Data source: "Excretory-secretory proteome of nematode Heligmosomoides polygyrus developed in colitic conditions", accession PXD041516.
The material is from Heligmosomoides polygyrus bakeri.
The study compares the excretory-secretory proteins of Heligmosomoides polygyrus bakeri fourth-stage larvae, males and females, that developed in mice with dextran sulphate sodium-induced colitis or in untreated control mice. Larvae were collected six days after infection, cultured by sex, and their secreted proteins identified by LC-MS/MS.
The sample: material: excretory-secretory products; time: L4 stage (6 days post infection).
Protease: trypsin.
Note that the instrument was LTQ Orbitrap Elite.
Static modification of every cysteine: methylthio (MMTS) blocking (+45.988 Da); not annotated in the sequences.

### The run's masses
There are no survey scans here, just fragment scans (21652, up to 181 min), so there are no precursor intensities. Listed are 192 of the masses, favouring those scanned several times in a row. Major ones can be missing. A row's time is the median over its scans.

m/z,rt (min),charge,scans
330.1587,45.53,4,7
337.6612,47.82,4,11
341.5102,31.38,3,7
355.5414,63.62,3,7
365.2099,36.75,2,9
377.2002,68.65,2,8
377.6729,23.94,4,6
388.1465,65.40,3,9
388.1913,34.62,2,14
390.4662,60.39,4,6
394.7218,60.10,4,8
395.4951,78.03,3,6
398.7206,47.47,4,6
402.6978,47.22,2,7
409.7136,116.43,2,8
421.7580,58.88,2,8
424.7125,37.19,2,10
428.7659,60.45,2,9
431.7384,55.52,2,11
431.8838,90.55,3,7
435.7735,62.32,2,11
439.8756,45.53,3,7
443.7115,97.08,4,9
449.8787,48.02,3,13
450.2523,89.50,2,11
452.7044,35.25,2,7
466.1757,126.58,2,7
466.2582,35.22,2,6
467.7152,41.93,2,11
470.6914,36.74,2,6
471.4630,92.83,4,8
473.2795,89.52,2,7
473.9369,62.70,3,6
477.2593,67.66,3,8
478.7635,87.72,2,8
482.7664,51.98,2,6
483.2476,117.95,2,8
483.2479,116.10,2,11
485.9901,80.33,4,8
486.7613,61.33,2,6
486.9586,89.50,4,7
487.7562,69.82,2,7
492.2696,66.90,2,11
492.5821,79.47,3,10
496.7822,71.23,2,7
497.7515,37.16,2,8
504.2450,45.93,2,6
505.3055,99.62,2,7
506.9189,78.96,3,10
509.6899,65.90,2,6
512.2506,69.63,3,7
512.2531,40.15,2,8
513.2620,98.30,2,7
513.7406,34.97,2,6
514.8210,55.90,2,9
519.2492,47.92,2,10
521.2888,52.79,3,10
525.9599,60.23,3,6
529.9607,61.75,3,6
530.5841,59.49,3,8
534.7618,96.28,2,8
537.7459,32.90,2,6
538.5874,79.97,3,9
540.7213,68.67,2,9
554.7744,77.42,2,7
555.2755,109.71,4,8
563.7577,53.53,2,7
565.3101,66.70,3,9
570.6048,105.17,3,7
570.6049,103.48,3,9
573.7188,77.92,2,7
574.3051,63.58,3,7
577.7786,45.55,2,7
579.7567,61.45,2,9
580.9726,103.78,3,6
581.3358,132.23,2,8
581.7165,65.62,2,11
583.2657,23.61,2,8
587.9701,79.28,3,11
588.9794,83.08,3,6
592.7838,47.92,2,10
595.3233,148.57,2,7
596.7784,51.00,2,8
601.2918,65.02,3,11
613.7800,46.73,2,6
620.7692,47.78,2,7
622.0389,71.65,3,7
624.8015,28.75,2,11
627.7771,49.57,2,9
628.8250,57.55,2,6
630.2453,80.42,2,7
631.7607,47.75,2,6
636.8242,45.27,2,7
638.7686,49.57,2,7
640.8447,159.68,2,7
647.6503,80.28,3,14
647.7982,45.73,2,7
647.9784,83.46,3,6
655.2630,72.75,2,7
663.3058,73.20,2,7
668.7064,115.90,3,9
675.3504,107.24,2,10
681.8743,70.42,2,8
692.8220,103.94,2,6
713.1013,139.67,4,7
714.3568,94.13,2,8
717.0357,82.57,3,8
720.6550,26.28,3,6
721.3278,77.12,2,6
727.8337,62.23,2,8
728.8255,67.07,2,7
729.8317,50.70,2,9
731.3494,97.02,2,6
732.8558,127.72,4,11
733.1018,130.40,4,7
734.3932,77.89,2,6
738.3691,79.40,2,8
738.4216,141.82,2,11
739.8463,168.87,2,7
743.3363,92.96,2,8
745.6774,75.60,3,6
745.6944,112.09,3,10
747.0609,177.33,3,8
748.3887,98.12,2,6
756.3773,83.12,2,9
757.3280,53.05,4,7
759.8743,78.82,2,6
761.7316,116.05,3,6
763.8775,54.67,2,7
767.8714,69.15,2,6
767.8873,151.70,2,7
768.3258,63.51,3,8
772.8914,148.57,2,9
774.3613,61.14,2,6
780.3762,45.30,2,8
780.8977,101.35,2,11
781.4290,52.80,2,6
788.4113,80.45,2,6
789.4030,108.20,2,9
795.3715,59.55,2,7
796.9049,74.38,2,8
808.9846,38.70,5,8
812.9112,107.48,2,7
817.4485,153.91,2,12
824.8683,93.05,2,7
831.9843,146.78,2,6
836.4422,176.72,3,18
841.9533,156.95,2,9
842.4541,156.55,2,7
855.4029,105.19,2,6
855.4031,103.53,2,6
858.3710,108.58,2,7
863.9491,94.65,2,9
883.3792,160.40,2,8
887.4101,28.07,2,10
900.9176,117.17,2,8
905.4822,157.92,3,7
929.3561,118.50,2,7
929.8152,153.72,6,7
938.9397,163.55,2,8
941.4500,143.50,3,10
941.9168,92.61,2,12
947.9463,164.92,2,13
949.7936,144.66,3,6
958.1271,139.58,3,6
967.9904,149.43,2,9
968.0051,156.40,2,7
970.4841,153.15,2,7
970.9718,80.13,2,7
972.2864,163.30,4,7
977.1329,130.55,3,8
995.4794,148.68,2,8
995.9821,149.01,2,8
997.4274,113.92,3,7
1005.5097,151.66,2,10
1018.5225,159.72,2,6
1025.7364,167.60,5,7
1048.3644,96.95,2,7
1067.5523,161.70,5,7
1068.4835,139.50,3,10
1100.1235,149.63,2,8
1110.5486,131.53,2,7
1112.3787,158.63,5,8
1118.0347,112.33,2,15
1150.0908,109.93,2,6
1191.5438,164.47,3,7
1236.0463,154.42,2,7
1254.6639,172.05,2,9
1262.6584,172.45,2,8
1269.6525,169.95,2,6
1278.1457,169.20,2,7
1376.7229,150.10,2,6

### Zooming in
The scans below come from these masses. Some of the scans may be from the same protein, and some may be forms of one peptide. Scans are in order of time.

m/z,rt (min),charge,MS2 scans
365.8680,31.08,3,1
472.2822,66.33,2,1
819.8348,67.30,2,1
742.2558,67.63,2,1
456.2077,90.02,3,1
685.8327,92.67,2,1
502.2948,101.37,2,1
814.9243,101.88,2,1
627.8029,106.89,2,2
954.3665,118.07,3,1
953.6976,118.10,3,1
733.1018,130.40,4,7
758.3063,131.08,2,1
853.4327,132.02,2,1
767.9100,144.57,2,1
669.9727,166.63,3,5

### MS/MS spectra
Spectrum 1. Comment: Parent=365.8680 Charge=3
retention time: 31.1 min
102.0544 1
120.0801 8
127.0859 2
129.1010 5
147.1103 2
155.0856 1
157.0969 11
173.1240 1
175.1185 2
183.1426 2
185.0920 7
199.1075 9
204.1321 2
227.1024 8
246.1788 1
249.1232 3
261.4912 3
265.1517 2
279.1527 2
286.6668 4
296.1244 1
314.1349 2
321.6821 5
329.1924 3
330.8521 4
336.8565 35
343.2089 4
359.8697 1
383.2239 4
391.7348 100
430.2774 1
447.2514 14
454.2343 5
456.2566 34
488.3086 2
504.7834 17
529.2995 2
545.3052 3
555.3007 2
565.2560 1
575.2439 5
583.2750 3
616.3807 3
Top candidate: SPEPISRPGR (confidence 99%)
Peaks accounted for:
102.0544 1 imm. E
120.0801 8 unassigned
127.0859 2 unassigned
129.1010 5 unassigned
147.1103 2 unassigned
155.0856 1 unassigned
157.0969 11 a2+
173.1240 1 unassigned
175.1185 2 y1+
183.1426 2 unassigned
185.0920 7 b2+
199.1075 9 int. PE-CO
204.1321 2 unassigned
227.1024 8 int. PE
246.1788 1 unassigned
249.1232 3 unassigned
261.4912 3 y7+++
265.1517 2 unassigned
279.1527 2 unassigned
286.6668 4 y5++
296.1244 1 b3-H2O+
314.1349 2 b3+
321.6821 5 unassigned
329.1924 3 y3+
330.8521 4 unassigned
336.8565 35 y9+++
343.2089 4 y6++
359.8697 1 unassigned
383.2239 4 y7-NH3++
391.7348 100 y7++
430.2774 1 unassigned
447.2514 14 y8-H2O++
454.2343 5 unassigned
456.2566 34 y8++
488.3086 2 unassigned
504.7834 17 y9++
529.2995 2 unassigned
545.3052 3 unassigned
555.3007 2 y5-NH3+
565.2560 1 unassigned
575.2439 5 unassigned
583.2750 3 unassigned
616.3807 3 unassigned

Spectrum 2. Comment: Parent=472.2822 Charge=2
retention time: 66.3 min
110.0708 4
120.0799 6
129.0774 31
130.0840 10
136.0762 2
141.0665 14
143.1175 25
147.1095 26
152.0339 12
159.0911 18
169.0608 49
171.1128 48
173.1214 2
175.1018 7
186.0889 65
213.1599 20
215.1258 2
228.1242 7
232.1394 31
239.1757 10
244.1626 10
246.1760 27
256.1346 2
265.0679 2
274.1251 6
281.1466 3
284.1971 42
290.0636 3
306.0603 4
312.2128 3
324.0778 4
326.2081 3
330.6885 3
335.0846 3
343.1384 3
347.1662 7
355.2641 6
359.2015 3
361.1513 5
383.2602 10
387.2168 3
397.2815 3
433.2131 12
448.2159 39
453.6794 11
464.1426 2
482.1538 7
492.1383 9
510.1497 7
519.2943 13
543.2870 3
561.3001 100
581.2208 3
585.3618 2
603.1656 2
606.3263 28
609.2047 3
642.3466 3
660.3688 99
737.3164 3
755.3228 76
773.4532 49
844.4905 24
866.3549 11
Top candidate: VAIVLTDGR (confidence 99%)
Peaks accounted for:
110.0708 4 unassigned
120.0799 6 unassigned
129.0774 31 unassigned
130.0840 10 unassigned
136.0762 2 unassigned
141.0665 14 unassigned
143.1175 25 a2+
147.1095 26 unassigned
152.0339 12 unassigned
159.0911 18 unassigned
169.0608 49 unassigned
171.1128 48 b2+
173.1214 2 unassigned
175.1018 7 unassigned
186.0889 65 unassigned
213.1599 20 int. IV
215.1258 2 unassigned
228.1242 7 unassigned
232.1394 31 y2+
239.1757 10 unassigned
244.1626 10 unassigned
246.1760 27 unassigned
256.1346 2 unassigned
265.0679 2 unassigned
274.1251 6 unassigned
281.1466 3 unassigned
284.1971 42 b3+
290.0636 3 unassigned
306.0603 4 unassigned
312.2128 3 unassigned
324.0778 4 unassigned
326.2081 3 unassigned
330.6885 3 y6++
335.0846 3 unassigned
343.1384 3 unassigned
347.1662 7 y3+
355.2641 6 unassigned
359.2015 3 unassigned
361.1513 5 unassigned
383.2602 10 unassigned
387.2168 3 unassigned
397.2815 3 int. AIVL
433.2131 12 unassigned
448.2159 39 y4+
453.6794 11 unassigned
464.1426 2 unassigned
482.1538 7 unassigned
492.1383 9 unassigned
510.1497 7 unassigned
519.2943 13 unassigned
543.2870 3 y5-H2O+
561.3001 100 y5+
581.2208 3 unassigned
585.3618 2 unassigned
603.1656 2 unassigned
606.3263 28 unassigned
609.2047 3 unassigned
642.3466 3 unassigned
660.3688 99 y6+
737.3164 3 unassigned
755.3228 76 unassigned
773.4532 49 y7+
844.4905 24 y8+
866.3549 11 unassigned
Apparently also in the isolation window: GQCSSWVK (2+, m/z 470.70): 186.0889 b2+, 335.0846 b3+, 519.2943 y4+, 606.3263 y5+, 755.3228 y6+

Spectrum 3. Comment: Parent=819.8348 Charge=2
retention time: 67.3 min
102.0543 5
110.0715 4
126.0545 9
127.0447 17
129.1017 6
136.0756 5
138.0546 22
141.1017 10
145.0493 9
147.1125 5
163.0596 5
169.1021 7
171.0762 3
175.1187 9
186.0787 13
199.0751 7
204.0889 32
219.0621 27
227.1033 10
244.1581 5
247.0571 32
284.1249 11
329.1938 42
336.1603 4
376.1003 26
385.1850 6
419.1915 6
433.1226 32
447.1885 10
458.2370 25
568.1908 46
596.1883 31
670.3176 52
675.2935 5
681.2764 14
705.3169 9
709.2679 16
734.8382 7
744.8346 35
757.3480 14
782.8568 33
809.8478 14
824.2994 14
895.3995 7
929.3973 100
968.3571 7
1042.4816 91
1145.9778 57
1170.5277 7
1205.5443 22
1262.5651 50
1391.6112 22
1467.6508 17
Top candidate: CPEGYIDGSPDEPGR as its M+1 isotope (confidence 99%)
Peaks accounted for:
102.0543 5 imm. E
110.0715 4 unassigned
126.0545 9 unassigned
127.0447 17 unassigned
129.1017 6 unassigned
136.0756 5 imm. Y
138.0546 22 unassigned
141.1017 10 unassigned
145.0493 9 unassigned
147.1125 5 unassigned
163.0596 5 unassigned
169.1021 7 unassigned
171.0762 3 unassigned
175.1187 9 y1+
186.0787 13 unassigned
199.0751 7 unassigned
204.0889 32 unassigned
219.0621 27 a2+
227.1033 10 int. PE
244.1581 5 unassigned
247.0571 32 b2+
284.1249 11 int. PEG
329.1938 42 y3+
336.1603 4 unassigned
376.1003 26 b3+
385.1850 6 unassigned
419.1915 6 unassigned
433.1226 32 b4+
447.1885 10 int. PEGY
458.2370 25 y4+
568.1908 46 a5+
596.1883 31 b5+
670.3176 52 y6+
675.2935 5 unassigned
681.2764 14 a6+
705.3169 9 unassigned
709.2679 16 b6+
734.8382 7 unassigned
744.8346 35 y14++
757.3480 14 y7+
782.8568 33 unassigned
809.8478 14 unassigned
824.2994 14 b7+
895.3995 7 unassigned
929.3973 100 y9+
968.3571 7 b9+
1042.4816 91 y10+
1145.9778 57 unassigned
1170.5277 7 unassigned
1205.5443 22 y11+
1262.5651 50 y12+
1391.6112 22 y13+
1467.6508 17 unassigned

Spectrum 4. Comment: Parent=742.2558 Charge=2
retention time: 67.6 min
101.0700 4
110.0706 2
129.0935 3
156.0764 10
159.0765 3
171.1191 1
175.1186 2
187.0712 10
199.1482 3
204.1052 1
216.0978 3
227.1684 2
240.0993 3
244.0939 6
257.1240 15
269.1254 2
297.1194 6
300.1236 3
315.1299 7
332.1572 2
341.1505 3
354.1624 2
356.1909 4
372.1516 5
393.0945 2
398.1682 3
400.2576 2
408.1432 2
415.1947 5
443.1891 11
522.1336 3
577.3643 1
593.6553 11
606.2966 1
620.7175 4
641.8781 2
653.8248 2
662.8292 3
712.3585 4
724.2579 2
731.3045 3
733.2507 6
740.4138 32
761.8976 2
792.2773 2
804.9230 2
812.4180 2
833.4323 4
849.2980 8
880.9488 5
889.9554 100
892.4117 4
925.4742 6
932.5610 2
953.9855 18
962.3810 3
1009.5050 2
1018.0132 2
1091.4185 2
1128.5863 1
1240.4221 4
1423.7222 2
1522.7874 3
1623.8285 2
Top candidate: NECELGTHDCDR (confidence 90%)
Peaks accounted for:
101.0700 4 unassigned
110.0706 2 imm. H
129.0935 3 unassigned
156.0764 10 unassigned
159.0765 3 unassigned
171.1191 1 unassigned
175.1186 2 y1+
187.0712 10 unassigned
199.1482 3 unassigned
204.1052 1 unassigned
216.0978 3 a2+
227.1684 2 unassigned
240.0993 3 unassigned
244.0939 6 b2+
257.1240 15 unassigned
269.1254 2 unassigned
297.1194 6 unassigned
300.1236 3 unassigned
315.1299 7 unassigned
332.1572 2 unassigned
341.1505 3 unassigned
354.1624 2 unassigned
356.1909 4 unassigned
372.1516 5 unassigned
393.0945 2 b3+
398.1682 3 unassigned
400.2576 2 unassigned
408.1432 2 unassigned
415.1947 5 unassigned
443.1891 11 unassigned
522.1336 3 b4+
577.3643 1 unassigned
593.6553 11 unassigned
606.2966 1 unassigned
620.7175 4 y10++
641.8781 2 unassigned
653.8248 2 unassigned
662.8292 3 unassigned
712.3585 4 unassigned
724.2579 2 unassigned
731.3045 3 unassigned
733.2507 6 precursor-H2O++
740.4138 32 unassigned
761.8976 2 unassigned
792.2773 2 y6+
804.9230 2 unassigned
812.4180 2 unassigned
833.4323 4 unassigned
849.2980 8 y7+
880.9488 5 unassigned
889.9554 100 unassigned
892.4117 4 unassigned
925.4742 6 unassigned
932.5610 2 unassigned
953.9855 18 unassigned
962.3810 3 y8+
1009.5050 2 unassigned
1018.0132 2 unassigned
1091.4185 2 y9+
1128.5863 1 unassigned
1240.4221 4 y10+
1423.7222 2 unassigned
1522.7874 3 unassigned
1623.8285 2 unassigned

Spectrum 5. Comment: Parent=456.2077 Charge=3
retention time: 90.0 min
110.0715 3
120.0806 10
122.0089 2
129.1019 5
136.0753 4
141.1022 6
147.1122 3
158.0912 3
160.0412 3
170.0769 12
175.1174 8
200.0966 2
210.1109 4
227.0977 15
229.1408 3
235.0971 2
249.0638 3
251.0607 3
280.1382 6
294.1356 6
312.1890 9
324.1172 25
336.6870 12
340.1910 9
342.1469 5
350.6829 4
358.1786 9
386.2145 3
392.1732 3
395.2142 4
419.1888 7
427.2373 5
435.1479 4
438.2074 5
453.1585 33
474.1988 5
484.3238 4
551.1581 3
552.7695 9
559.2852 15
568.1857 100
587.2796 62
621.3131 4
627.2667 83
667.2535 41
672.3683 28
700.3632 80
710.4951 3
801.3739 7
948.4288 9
Top candidate: ICRPALVDECR (confidence 99%)
Peaks accounted for:
110.0715 3 unassigned
120.0806 10 unassigned
122.0089 2 unassigned
129.1019 5 unassigned
136.0753 4 unassigned
141.1022 6 unassigned
147.1122 3 unassigned
158.0912 3 y1-NH3+
160.0412 3 unassigned
170.0769 12 unassigned
175.1174 8 y1+
200.0966 2 unassigned
210.1109 4 unassigned
227.0977 15 unassigned
229.1408 3 unassigned
235.0971 2 unassigned
249.0638 3 unassigned
251.0607 3 unassigned
280.1382 6 unassigned
294.1356 6 unassigned
312.1890 9 unassigned
324.1172 25 y2+
336.6870 12 unassigned
340.1910 9 unassigned
342.1469 5 unassigned
350.6829 4 b6++
358.1786 9 unassigned
386.2145 3 unassigned
392.1732 3 unassigned
395.2142 4 unassigned
419.1888 7 b3+
427.2373 5 unassigned
435.1479 4 y3-H2O+
438.2074 5 unassigned
453.1585 33 y3+
474.1988 5 int. CRPA
484.3238 4 unassigned
551.1581 3 y4-NH3+
552.7695 9 y9++
559.2852 15 a5+
568.1857 100 y4+
587.2796 62 b5+
621.3131 4 unassigned
627.2667 83 y10++
667.2535 41 y5+
672.3683 28 a6+
700.3632 80 b6+
710.4951 3 unassigned
801.3739 7 unassigned
948.4288 9 y8+

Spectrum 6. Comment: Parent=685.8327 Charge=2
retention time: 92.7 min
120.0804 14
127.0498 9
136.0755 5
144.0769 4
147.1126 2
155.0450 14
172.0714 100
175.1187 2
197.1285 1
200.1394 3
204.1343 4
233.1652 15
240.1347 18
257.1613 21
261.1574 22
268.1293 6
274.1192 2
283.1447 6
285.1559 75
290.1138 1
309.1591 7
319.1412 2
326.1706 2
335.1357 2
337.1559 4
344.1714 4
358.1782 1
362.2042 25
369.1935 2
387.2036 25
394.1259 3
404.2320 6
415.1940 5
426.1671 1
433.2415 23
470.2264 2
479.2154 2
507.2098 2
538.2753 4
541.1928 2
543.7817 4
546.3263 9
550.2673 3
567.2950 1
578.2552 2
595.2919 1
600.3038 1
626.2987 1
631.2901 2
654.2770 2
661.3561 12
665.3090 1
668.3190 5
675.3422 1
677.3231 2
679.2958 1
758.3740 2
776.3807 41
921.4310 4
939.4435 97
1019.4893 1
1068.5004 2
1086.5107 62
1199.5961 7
Top candidate: GNLFYDDIATGGK (confidence 99%)
Peaks accounted for:
120.0804 14 imm. F
127.0498 9 unassigned
136.0755 5 imm. Y
144.0769 4 a2+
147.1126 2 y1+
155.0450 14 b2-NH3+
172.0714 100 b2+
175.1187 2 unassigned
197.1285 1 unassigned
200.1394 3 unassigned
204.1343 4 y2+
233.1652 15 unassigned
240.1347 18 unassigned
257.1613 21 a3+
261.1574 22 y3+
268.1293 6 b3-NH3+
274.1192 2 unassigned
283.1447 6 unassigned
285.1559 75 b3+
290.1138 1 unassigned
309.1591 7 unassigned
319.1412 2 unassigned
326.1706 2 unassigned
335.1357 2 unassigned
337.1559 4 unassigned
344.1714 4 unassigned
358.1782 1 unassigned
362.2042 25 y4+
369.1935 2 unassigned
387.2036 25 unassigned
394.1259 3 int. YDD
404.2320 6 unassigned
415.1940 5 b4-NH3+
426.1671 1 int. FYD
433.2415 23 y5+
470.2264 2 y9++
479.2154 2 unassigned
507.2098 2 int. YDDI
538.2753 4 unassigned
541.1928 2 int. FYDD
543.7817 4 unassigned
546.3263 9 y6+
550.2673 3 unassigned
567.2950 1 a5+
578.2552 2 b5-NH3+
595.2919 1 b5+
600.3038 1 y11++
626.2987 1 unassigned
631.2901 2 unassigned
654.2770 2 unassigned
661.3561 12 y7+
665.3090 1 unassigned
668.3190 5 unassigned
675.3422 1 unassigned
677.3231 2 precursor-NH3++
679.2958 1 unassigned
758.3740 2 y8-H2O+
776.3807 41 y8+
921.4310 4 y9-H2O+
939.4435 97 y9+
1019.4893 1 unassigned
1068.5004 2 y10-H2O+
1086.5107 62 y10+
1199.5961 7 y11+

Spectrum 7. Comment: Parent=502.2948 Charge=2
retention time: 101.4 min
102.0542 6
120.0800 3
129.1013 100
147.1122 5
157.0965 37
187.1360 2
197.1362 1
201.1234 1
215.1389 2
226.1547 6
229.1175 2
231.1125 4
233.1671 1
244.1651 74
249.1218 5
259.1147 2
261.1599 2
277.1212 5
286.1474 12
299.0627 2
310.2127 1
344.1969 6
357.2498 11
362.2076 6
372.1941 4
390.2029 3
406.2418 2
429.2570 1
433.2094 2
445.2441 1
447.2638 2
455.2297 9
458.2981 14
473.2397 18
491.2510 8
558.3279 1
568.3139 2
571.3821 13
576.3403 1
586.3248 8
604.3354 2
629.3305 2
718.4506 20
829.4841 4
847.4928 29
Top candidate: GVEFLTIPK (confidence 99%)
Peaks accounted for:
102.0542 6 imm. E
120.0800 3 imm. F
129.1013 100 a2+
147.1122 5 y1+
157.0965 37 b2+
187.1360 2 unassigned
197.1362 1 unassigned
201.1234 1 int. VE-CO
215.1389 2 int. LT
226.1547 6 y2-H2O+
229.1175 2 int. VE
231.1125 4 unassigned
233.1671 1 int. FL-CO
244.1651 74 y2+
249.1218 5 unassigned
259.1147 2 unassigned
261.1599 2 int. FL
277.1212 5 unassigned
286.1474 12 unassigned
299.0627 2 unassigned
310.2127 1 unassigned
344.1969 6 int. FLT-H2O
357.2498 11 y3+
362.2076 6 int. FLT
372.1941 4 int. EFL-H2O
390.2029 3 int. EFL
406.2418 2 unassigned
429.2570 1 unassigned
433.2094 2 b4+
445.2441 1 unassigned
447.2638 2 unassigned
455.2297 9 unassigned
458.2981 14 y4+
473.2397 18 unassigned
491.2510 8 int. EFLT
558.3279 1 unassigned
568.3139 2 unassigned
571.3821 13 y5+
576.3403 1 unassigned
586.3248 8 unassigned
604.3354 2 unassigned
629.3305 2 b6-H2O+
718.4506 20 y6+
829.4841 4 y7-H2O+
847.4928 29 y7+

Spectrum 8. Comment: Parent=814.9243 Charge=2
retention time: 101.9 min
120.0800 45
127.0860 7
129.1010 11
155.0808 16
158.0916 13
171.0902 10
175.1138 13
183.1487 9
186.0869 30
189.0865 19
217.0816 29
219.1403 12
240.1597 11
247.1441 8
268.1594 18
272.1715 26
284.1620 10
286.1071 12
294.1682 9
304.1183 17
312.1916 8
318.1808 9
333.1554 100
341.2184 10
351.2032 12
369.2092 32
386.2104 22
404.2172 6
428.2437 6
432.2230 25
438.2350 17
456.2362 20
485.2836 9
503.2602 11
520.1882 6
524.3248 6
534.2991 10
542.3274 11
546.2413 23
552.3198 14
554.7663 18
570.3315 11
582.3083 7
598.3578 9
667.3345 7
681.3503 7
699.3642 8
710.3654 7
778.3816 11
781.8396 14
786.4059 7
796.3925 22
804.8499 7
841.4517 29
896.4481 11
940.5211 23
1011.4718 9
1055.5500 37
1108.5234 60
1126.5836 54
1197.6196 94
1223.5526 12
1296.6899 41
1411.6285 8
Top candidate: NAFVAADVNEIVNPR (confidence 99%)
Peaks accounted for:
120.0800 45 imm. F
127.0860 7 unassigned
129.1010 11 unassigned
155.0808 16 unassigned
158.0916 13 a2+
171.0902 10 unassigned
175.1138 13 unassigned
183.1487 9 unassigned
186.0869 30 b2+
189.0865 19 unassigned
217.0816 29 unassigned
219.1403 12 unassigned
240.1597 11 unassigned
247.1441 8 int. FV
268.1594 18 unassigned
272.1715 26 y2+
284.1620 10 unassigned
286.1071 12 unassigned
294.1682 9 unassigned
304.1183 17 unassigned
312.1916 8 unassigned
318.1808 9 int. AFV
333.1554 100 b3+
341.2184 10 unassigned
351.2032 12 unassigned
369.2092 32 unassigned
386.2104 22 y3+
404.2172 6 unassigned
428.2437 6 unassigned
432.2230 25 b4+
438.2350 17 unassigned
456.2362 20 unassigned
485.2836 9 y4+
503.2602 11 b5+
520.1882 6 unassigned
524.3248 6 unassigned
534.2991 10 unassigned
542.3274 11 unassigned
546.2413 23 unassigned
552.3198 14 unassigned
554.7663 18 unassigned
570.3315 11 unassigned
582.3083 7 unassigned
598.3578 9 unassigned
667.3345 7 unassigned
681.3503 7 unassigned
699.3642 8 unassigned
710.3654 7 unassigned
778.3816 11 unassigned
781.8396 14 unassigned
786.4059 7 unassigned
796.3925 22 unassigned
804.8499 7 unassigned
841.4517 29 y7+
896.4481 11 unassigned
940.5211 23 y8+
1011.4718 9 unassigned
1055.5500 37 y9+
1108.5234 60 unassigned
1126.5836 54 y10+
1197.6196 94 y11+
1223.5526 12 unassigned
1296.6899 41 y12+
1411.6285 8 unassigned

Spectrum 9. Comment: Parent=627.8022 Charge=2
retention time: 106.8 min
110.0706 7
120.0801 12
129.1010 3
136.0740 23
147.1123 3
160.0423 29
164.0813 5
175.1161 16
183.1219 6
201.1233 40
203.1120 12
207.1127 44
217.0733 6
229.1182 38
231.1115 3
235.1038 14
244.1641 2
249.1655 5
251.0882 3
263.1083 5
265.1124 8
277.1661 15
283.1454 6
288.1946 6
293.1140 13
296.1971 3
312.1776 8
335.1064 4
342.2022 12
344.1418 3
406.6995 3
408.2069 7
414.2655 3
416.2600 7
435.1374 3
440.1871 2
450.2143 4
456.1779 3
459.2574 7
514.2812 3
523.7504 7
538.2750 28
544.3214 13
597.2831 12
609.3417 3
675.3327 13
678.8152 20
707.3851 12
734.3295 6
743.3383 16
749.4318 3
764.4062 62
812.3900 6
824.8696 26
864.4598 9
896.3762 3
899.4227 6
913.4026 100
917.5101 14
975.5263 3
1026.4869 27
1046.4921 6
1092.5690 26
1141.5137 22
Top candidate: LDICGYQQLR (confidence 99%)
Peaks accounted for:
110.0706 7 unassigned
120.0801 12 unassigned
129.1010 3 unassigned
136.0740 23 imm. Y
147.1123 3 unassigned
160.0423 29 unassigned
164.0813 5 unassigned
175.1161 16 unassigned
183.1219 6 unassigned
201.1233 40 a2+
203.1120 12 unassigned
207.1127 44 unassigned
217.0733 6 unassigned
229.1182 38 b2+
231.1115 3 unassigned
235.1038 14 unassigned
244.1641 2 unassigned
249.1655 5 unassigned
251.0882 3 unassigned
263.1083 5 unassigned
265.1124 8 unassigned
277.1661 15 unassigned
283.1454 6 unassigned
288.1946 6 unassigned
293.1140 13 unassigned
296.1971 3 unassigned
312.1776 8 unassigned
335.1064 4 unassigned
342.2022 12 b3+
344.1418 3 unassigned
406.6995 3 unassigned
408.2069 7 unassigned
414.2655 3 unassigned
416.2600 7 y3+
435.1374 3 int. DICG
440.1871 2 unassigned
450.2143 4 unassigned
456.1779 3 unassigned
459.2574 7 unassigned
514.2812 3 unassigned
523.7504 7 unassigned
538.2750 28 unassigned
544.3214 13 y4+
597.2831 12 unassigned
609.3417 3 unassigned
675.3327 13 unassigned
678.8152 20 unassigned
707.3851 12 y5+
734.3295 6 unassigned
743.3383 16 unassigned
749.4318 3 unassigned
764.4062 62 y6+
812.3900 6 unassigned
824.8696 26 unassigned
864.4598 9 unassigned
896.3762 3 y7-NH3+
899.4227 6 unassigned
913.4026 100 y7+
917.5101 14 unassigned
975.5263 3 unassigned
1026.4869 27 y8+
1046.4921 6 unassigned
1092.5690 26 unassigned
1141.5137 22 y9+

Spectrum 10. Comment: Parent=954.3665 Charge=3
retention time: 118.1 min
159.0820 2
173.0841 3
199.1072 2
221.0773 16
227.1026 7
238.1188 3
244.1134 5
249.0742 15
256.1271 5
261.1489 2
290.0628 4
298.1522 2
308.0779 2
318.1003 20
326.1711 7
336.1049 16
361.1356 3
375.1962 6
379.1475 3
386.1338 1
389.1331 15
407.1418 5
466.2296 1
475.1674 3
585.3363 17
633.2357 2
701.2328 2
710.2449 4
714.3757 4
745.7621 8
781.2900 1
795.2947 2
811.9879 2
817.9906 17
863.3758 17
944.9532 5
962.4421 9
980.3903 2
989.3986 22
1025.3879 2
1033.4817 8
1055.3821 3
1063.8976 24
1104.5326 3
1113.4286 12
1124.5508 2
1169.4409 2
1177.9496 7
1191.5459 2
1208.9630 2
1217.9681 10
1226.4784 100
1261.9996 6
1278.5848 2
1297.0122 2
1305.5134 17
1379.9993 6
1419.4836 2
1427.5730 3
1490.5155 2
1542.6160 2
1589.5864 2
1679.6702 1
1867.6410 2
Top candidate: VCSAPEVCPSNHDCSSAAVCEPLGGNK as its M+3 isotope (confidence 99%)
Peaks accounted for:
159.0820 2 unassigned
173.0841 3 unassigned
199.1072 2 int. PE-CO
221.0773 16 a2+
227.1026 7 int. PE
238.1188 3 int. SAP-H2O
244.1134 5 unassigned
249.0742 15 b2+
256.1271 5 int. SAP
261.1489 2 unassigned
290.0628 4 unassigned
298.1522 2 unassigned
308.0779 2 unassigned
318.1003 20 unassigned
326.1711 7 int. PEV
336.1049 16 b3+
361.1356 3 unassigned
375.1962 6 y4+
379.1475 3 a4+
386.1338 1 unassigned
389.1331 15 b4-H2O+
407.1418 5 b4+
466.2296 1 unassigned
475.1674 3 int. PEVC
585.3363 17 y6+
633.2357 2 b6+
701.2328 2 unassigned
710.2449 4 unassigned
714.3757 4 y7+
745.7621 8 unassigned
781.2900 1 unassigned
795.2947 2 unassigned
811.9879 2 unassigned
817.9906 17 unassigned
863.3758 17 y8+
944.9532 5 unassigned
962.4421 9 y9+
980.3903 2 y19-H2O++
989.3986 22 y19++
1025.3879 2 unassigned
1033.4817 8 y10+
1055.3821 3 y20-NH3++
1063.8976 24 y20++
1104.5326 3 y11+
1113.4286 12 y21++
1124.5508 2 unassigned
1169.4409 2 y22-NH3++
1177.9496 7 y22++
1191.5459 2 y12+
1208.9630 2 unassigned
1217.9681 10 y23-NH3++
1226.4784 100 y23++
1261.9996 6 y24++
1278.5848 2 y13+
1297.0122 2 y25-NH3++
1305.5134 17 y25++
1379.9993 6 y26++
1419.4836 2 unassigned
1427.5730 3 y14+
1490.5155 2 unassigned
1542.6160 2 y15+
1589.5864 2 unassigned
1679.6702 1 y16+
1867.6410 2 unassigned

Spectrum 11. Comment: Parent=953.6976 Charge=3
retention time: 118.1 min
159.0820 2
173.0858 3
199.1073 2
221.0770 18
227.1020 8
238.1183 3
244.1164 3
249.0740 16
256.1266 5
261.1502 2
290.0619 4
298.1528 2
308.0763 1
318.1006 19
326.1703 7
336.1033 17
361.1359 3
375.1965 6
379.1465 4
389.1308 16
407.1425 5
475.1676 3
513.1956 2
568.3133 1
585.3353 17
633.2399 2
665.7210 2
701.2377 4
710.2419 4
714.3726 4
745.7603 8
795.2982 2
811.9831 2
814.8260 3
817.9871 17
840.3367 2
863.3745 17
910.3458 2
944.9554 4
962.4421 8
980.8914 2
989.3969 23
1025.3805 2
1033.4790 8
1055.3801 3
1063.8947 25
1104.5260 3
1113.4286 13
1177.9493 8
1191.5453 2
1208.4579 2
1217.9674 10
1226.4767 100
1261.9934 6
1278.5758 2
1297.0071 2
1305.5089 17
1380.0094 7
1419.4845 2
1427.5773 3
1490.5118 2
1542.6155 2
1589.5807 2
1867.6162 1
Top candidate: VCSAPEVCPSNHDCSSAAVCEPLGGNK as its M+1 isotope (confidence 99%)
Peaks accounted for:
159.0820 2 unassigned
173.0858 3 unassigned
199.1073 2 int. PE-CO
221.0770 18 a2+
227.1020 8 int. PE
238.1183 3 int. SAP-H2O
244.1164 3 unassigned
249.0740 16 b2+
256.1266 5 int. SAP
261.1502 2 unassigned
290.0619 4 unassigned
298.1528 2 unassigned
308.0763 1 unassigned
318.1006 19 unassigned
326.1703 7 int. PEV
336.1033 17 b3+
361.1359 3 unassigned
375.1965 6 y4+
379.1465 4 a4+
389.1308 16 b4-H2O+
407.1425 5 b4+
475.1676 3 int. PEVC
513.1956 2 unassigned
568.3133 1 y6-NH3+
585.3353 17 y6+
633.2399 2 b6+
665.7210 2 unassigned
701.2377 4 unassigned
710.2419 4 unassigned
714.3726 4 y7+
745.7603 8 unassigned
795.2982 2 unassigned
811.9831 2 unassigned
814.8260 3 unassigned
817.9871 17 unassigned
840.3367 2 y16++
863.3745 17 y8+
910.3458 2 unassigned
944.9554 4 unassigned
962.4421 8 y9+
980.8914 2 y19-NH3++
989.3969 23 y19++
1025.3805 2 unassigned
1033.4790 8 y10+
1055.3801 3 y20-NH3++
1063.8947 25 y20++
1104.5260 3 y11+
1113.4286 13 y21++
1177.9493 8 y22++
1191.5453 2 y12+
1208.4579 2 unassigned
1217.9674 10 y23-NH3++
1226.4767 100 y23++
1261.9934 6 y24++
1278.5758 2 y13+
1297.0071 2 y25-NH3++
1305.5089 17 y25++
1380.0094 7 y26++
1419.4845 2 unassigned
1427.5773 3 y14+
1490.5118 2 unassigned
1542.6155 2 y15+
1589.5807 2 unassigned
1867.6162 1 unassigned

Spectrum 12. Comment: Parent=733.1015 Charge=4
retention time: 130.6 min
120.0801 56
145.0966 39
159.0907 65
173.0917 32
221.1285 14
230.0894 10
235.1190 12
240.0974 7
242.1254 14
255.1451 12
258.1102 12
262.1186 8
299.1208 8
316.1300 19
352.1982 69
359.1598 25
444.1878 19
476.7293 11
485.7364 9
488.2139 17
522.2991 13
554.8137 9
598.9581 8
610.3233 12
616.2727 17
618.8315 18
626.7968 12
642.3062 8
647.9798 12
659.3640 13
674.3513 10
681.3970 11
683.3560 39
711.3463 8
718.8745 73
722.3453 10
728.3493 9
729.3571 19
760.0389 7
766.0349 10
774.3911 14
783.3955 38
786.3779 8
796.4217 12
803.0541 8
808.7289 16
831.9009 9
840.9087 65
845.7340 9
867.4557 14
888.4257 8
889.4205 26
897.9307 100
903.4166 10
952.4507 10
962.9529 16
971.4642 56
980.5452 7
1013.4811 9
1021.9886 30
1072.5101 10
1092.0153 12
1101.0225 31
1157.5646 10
Top candidate: no peptide assigned

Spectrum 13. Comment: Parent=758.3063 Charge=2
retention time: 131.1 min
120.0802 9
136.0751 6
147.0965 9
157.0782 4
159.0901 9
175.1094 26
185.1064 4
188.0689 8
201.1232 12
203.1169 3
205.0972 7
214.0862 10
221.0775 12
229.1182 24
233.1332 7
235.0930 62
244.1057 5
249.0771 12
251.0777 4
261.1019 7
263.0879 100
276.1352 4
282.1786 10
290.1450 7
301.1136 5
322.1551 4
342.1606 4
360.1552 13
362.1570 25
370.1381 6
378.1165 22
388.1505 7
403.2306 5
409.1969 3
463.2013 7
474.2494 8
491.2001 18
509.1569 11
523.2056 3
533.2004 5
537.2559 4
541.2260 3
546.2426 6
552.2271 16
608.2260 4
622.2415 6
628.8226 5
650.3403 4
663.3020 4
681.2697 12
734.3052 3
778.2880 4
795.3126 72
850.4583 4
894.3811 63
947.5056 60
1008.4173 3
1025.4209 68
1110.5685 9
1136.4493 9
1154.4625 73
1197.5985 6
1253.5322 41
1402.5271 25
Top candidate: ICVEMVNECLDR (confidence 90%)
Peaks accounted for:
120.0802 9 unassigned
136.0751 6 unassigned
147.0965 9 unassigned
157.0782 4 unassigned
159.0901 9 unassigned
175.1094 26 unassigned
185.1064 4 unassigned
188.0689 8 unassigned
201.1232 12 int. VE-CO
203.1169 3 unassigned
205.0972 7 unassigned
214.0862 10 unassigned
221.0775 12 unassigned
229.1182 24 int. VE
233.1332 7 unassigned
235.0930 62 a2+
244.1057 5 unassigned
249.0771 12 unassigned
251.0777 4 unassigned
261.1019 7 unassigned
263.0879 100 b2+
276.1352 4 unassigned
282.1786 10 unassigned
290.1450 7 y2+
301.1136 5 unassigned
322.1551 4 unassigned
342.1606 4 unassigned
360.1552 13 unassigned
362.1570 25 b3+
370.1381 6 unassigned
378.1165 22 int. CVE
388.1505 7 unassigned
403.2306 5 y3+
409.1969 3 unassigned
463.2013 7 a4+
474.2494 8 unassigned
491.2001 18 b4+
509.1569 11 int. CVEM
523.2056 3 unassigned
533.2004 5 unassigned
537.2559 4 unassigned
541.2260 3 unassigned
546.2426 6 unassigned
552.2271 16 y4+
608.2260 4 unassigned
622.2415 6 b5+
628.8226 5 unassigned
650.3403 4 unassigned
663.3020 4 unassigned
681.2697 12 y5+
734.3052 3 unassigned
778.2880 4 y6-NH3+
795.3126 72 y6+
850.4583 4 unassigned
894.3811 63 y7+
947.5056 60 unassigned
1008.4173 3 unassigned
1025.4209 68 y8+
1110.5685 9 unassigned
1136.4493 9 y9-H2O+
1154.4625 73 y9+
1197.5985 6 unassigned
1253.5322 41 y10+
1402.5271 25 y11+

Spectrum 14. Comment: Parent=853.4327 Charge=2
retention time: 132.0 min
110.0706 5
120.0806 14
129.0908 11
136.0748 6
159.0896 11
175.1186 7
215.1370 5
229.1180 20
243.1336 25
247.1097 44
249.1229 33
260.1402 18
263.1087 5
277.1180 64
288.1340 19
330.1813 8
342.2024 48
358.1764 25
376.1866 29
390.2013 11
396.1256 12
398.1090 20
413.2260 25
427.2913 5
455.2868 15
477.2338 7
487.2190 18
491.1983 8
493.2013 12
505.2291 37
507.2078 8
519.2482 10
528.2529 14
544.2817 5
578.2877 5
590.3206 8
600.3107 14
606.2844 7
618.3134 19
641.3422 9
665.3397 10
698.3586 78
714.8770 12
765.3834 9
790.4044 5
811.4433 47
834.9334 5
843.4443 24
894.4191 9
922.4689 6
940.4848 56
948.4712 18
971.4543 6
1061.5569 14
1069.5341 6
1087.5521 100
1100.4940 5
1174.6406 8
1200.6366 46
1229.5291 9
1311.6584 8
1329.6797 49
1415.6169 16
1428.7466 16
Top candidate: EFVELFEIGLDHTR as its M+1 isotope (confidence 99%)
Peaks accounted for:
110.0706 5 imm. H
120.0806 14 imm. F
129.0908 11 unassigned
136.0748 6 unassigned
159.0896 11 unassigned
175.1186 7 y1+
215.1370 5 int. EL-CO
229.1180 20 int. VE
243.1336 25 int. EL
247.1097 44 unassigned
249.1229 33 a2+
260.1402 18 unassigned
263.1087 5 unassigned
277.1180 64 b2+
288.1340 19 unassigned
330.1813 8 unassigned
342.2024 48 int. VEL
358.1764 25 b3-H2O+
376.1866 29 b3+
390.2013 11 int. ELF
396.1256 12 unassigned
398.1090 20 unassigned
413.2260 25 y3+
427.2913 5 unassigned
455.2868 15 unassigned
477.2338 7 a4+
487.2190 18 b4-H2O+
491.1983 8 unassigned
493.2013 12 unassigned
505.2291 37 b4+
507.2078 8 unassigned
519.2482 10 int. ELFE
528.2529 14 y4+
544.2817 5 y9++
578.2877 5 unassigned
590.3206 8 a5+
600.3107 14 unassigned
606.2844 7 unassigned
618.3134 19 b5+
641.3422 9 y5+
665.3397 10 y11++
698.3586 78 y6+
714.8770 12 y12++
765.3834 9 b6+
790.4044 5 unassigned
811.4433 47 y7+
834.9334 5 unassigned
843.4443 24 unassigned
894.4191 9 b7+
922.4689 6 y8-H2O+
940.4848 56 y8+
948.4712 18 unassigned
971.4543 6 unassigned
1061.5569 14 unassigned
1069.5341 6 y9-H2O+
1087.5521 100 y9+
1100.4940 5 unassigned
1174.6406 8 unassigned
1200.6366 46 y10+
1229.5291 9 unassigned
1311.6584 8 y11-H2O+
1329.6797 49 y11+
1415.6169 16 unassigned
1428.7466 16 y12+

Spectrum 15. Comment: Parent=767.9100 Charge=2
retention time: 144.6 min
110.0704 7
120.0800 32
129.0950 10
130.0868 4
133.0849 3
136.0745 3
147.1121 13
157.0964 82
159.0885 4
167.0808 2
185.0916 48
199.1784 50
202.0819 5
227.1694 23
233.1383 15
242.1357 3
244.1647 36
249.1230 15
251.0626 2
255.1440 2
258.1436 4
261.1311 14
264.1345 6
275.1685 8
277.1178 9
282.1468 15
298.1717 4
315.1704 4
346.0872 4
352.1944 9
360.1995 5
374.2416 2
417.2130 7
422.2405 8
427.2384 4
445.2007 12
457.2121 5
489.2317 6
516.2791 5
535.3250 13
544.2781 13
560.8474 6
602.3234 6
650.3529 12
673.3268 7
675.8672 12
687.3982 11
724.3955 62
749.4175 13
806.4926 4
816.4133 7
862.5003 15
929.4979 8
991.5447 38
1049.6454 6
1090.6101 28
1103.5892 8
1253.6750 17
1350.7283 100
Top candidate: SPPYVEIVDLFQK (confidence 99%)
Peaks accounted for:
110.0704 7 unassigned
120.0800 32 imm. F
129.0950 10 unassigned
130.0868 4 y1-NH3+
133.0849 3 unassigned
136.0745 3 imm. Y
147.1121 13 y1+
157.0964 82 a2+
159.0885 4 unassigned
167.0808 2 b2-H2O+
185.0916 48 b2+
199.1784 50 unassigned
202.0819 5 unassigned
227.1694 23 unassigned
233.1383 15 unassigned
242.1357 3 unassigned
244.1647 36 unassigned
249.1230 15 unassigned
251.0626 2 unassigned
255.1440 2 unassigned
258.1436 4 y2-NH3+
261.1311 14 unassigned
264.1345 6 b3-H2O+
275.1685 8 y2+
277.1178 9 unassigned
282.1468 15 b3+
298.1717 4 unassigned
315.1704 4 unassigned
346.0872 4 unassigned
352.1944 9 unassigned
360.1995 5 unassigned
374.2416 2 unassigned
417.2130 7 a4+
422.2405 8 y3+
427.2384 4 unassigned
445.2007 12 b4+
457.2121 5 unassigned
489.2317 6 int. PYVE
516.2791 5 a5+
535.3250 13 y4+
544.2781 13 b5+
560.8474 6 unassigned
602.3234 6 unassigned
650.3529 12 y5+
673.3268 7 b6+
675.8672 12 y11++
687.3982 11 unassigned
724.3955 62 y12++
749.4175 13 y6+
806.4926 4 unassigned
816.4133 7 unassigned
862.5003 15 y7+
929.4979 8 unassigned
991.5447 38 y8+
1049.6454 6 unassigned
1090.6101 28 y9+
1103.5892 8 unassigned
1253.6750 17 y10+
1350.7283 100 y11+

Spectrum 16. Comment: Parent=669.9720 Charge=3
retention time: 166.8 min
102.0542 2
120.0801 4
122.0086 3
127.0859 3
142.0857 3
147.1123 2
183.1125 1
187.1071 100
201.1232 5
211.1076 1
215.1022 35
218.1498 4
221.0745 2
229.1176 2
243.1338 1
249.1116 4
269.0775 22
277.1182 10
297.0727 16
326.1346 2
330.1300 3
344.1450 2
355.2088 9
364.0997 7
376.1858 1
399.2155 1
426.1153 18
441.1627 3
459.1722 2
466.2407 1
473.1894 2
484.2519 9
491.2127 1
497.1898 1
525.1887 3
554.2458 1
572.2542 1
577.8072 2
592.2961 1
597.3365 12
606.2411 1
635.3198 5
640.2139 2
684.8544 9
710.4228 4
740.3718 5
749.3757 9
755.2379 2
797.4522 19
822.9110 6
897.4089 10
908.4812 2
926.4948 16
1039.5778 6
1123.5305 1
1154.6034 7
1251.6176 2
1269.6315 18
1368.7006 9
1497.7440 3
Top candidate: DVCFEVDDLESIIEHAK (confidence 99%)
Peaks accounted for:
102.0542 2 imm. E
120.0801 4 imm. F
122.0086 3 unassigned
127.0859 3 unassigned
142.0857 3 unassigned
147.1123 2 y1+
183.1125 1 unassigned
187.1071 100 a2+
201.1232 5 y2-NH3+
211.1076 1 int. EV-H2O
215.1022 35 b2+
218.1498 4 y2+
221.0745 2 unassigned
229.1176 2 int. EV
243.1338 1 int. LE
249.1116 4 unassigned
269.0775 22 int. CF-CO
277.1182 10 int. FE
297.0727 16 int. CF
326.1346 2 int. EVD-H2O
330.1300 3 int. VDD
344.1450 2 int. EVD
355.2088 9 y3+
364.0997 7 b3+
376.1858 1 int. FEV
399.2155 1 unassigned
426.1153 18 int. CFE
441.1627 3 unassigned
459.1722 2 int. EVDD
466.2407 1 y4-H2O+
473.1894 2 int. DDLE
484.2519 9 y4+
491.2127 1 int. FEVD
497.1898 1 unassigned
525.1887 3 unassigned
554.2458 1 unassigned
572.2542 1 unassigned
577.8072 2 y10++
592.2961 1 unassigned
597.3365 12 y5+
606.2411 1 unassigned
635.3198 5 y11++
640.2139 2 b5+
684.8544 9 y12++
710.4228 4 y6+
740.3718 5 y13-H2O++
749.3757 9 y13++
755.2379 2 unassigned
797.4522 19 y7+
822.9110 6 y14++
897.4089 10 y15++
908.4812 2 y8-H2O+
926.4948 16 y8+
1039.5778 6 y9+
1123.5305 1 unassigned
1154.6034 7 y10+
1251.6176 2 y11-H2O+
1269.6315 18 y11+
1368.7006 9 y12+
1497.7440 3 y13+

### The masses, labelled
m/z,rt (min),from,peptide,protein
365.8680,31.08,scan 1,SPEPISRPGR,VWFA domain-containing protein (A0A3P8AHZ4)
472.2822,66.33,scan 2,VAIVLTDGR,VWFA domain-containing protein (A0A3P8AHZ4)
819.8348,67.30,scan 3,CPEGYIDGSPDEPGR as its M+1 isotope,VWFA domain-containing protein (A0A3P8AHZ4)
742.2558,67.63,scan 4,NECELGTHDCDR,VWFA domain-containing protein (A0A3P8AHZ4)
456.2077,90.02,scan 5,ICRPALVDECR,VWFA domain-containing protein (A0A3P8AHZ4)
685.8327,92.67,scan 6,GNLFYDDIATGGK,4-hydroxyphenylpyruvate dioxygenase (A0A183FN18)
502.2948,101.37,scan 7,GVEFLTIPK,4-hydroxyphenylpyruvate dioxygenase (A0A183FN18)
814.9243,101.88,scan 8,NAFVAADVNEIVNPR,VWFA domain-containing protein (A0A3P8AHZ4)
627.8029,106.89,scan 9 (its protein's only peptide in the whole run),LDICGYQQLR,Uncharacterized protein (A0A183GDS5) (rests on one peptide)
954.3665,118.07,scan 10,VCSAPEVCPSNHDCSSAAVCEPLGGNK as its M+3 isotope,VWFA domain-containing protein (A0A3P8AHZ4)
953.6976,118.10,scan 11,VCSAPEVCPSNHDCSSAAVCEPLGGNK as its M+1 isotope,VWFA domain-containing protein (A0A3P8AHZ4)
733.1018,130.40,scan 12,unlabelled,-
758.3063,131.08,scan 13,ICVEMVNECLDR,VWFA domain-containing protein (A0A3P8AHZ4)
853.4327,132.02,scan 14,EFVELFEIGLDHTR as its M+1 isotope,VWFA domain-containing protein (A0A3P8AHZ4)
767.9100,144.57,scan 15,SPPYVEIVDLFQK,VWFA domain-containing protein (A0A3P8AHZ4)
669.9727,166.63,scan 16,DVCFEVDDLESIIEHAK,4-hydroxyphenylpyruvate dioxygenase (A0A183FN18)

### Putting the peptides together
- Scans 1, 2, 3, 4, 5, 8, 10, 11, 13, 14 and 15: 10 peptides of VWFA domain-containing protein (HPBE_LOCUS5306, A0A3P8AHZ4). These scans cover residues 215-228, 297-305, 591-602, 625-634, 990-1000, 1431-1457, 1638-1649, 1927-1939, 2159-2173 and 2382-2396 of its 2640 residues.
- Scans 6, 7 and 16: 3 peptides of 4-hydroxyphenylpyruvate dioxygenase (HPBE_LOCUS8849, A0A183FN18). These scans cover residues 87-103, 270-278 and 364-376 of its 378 residues.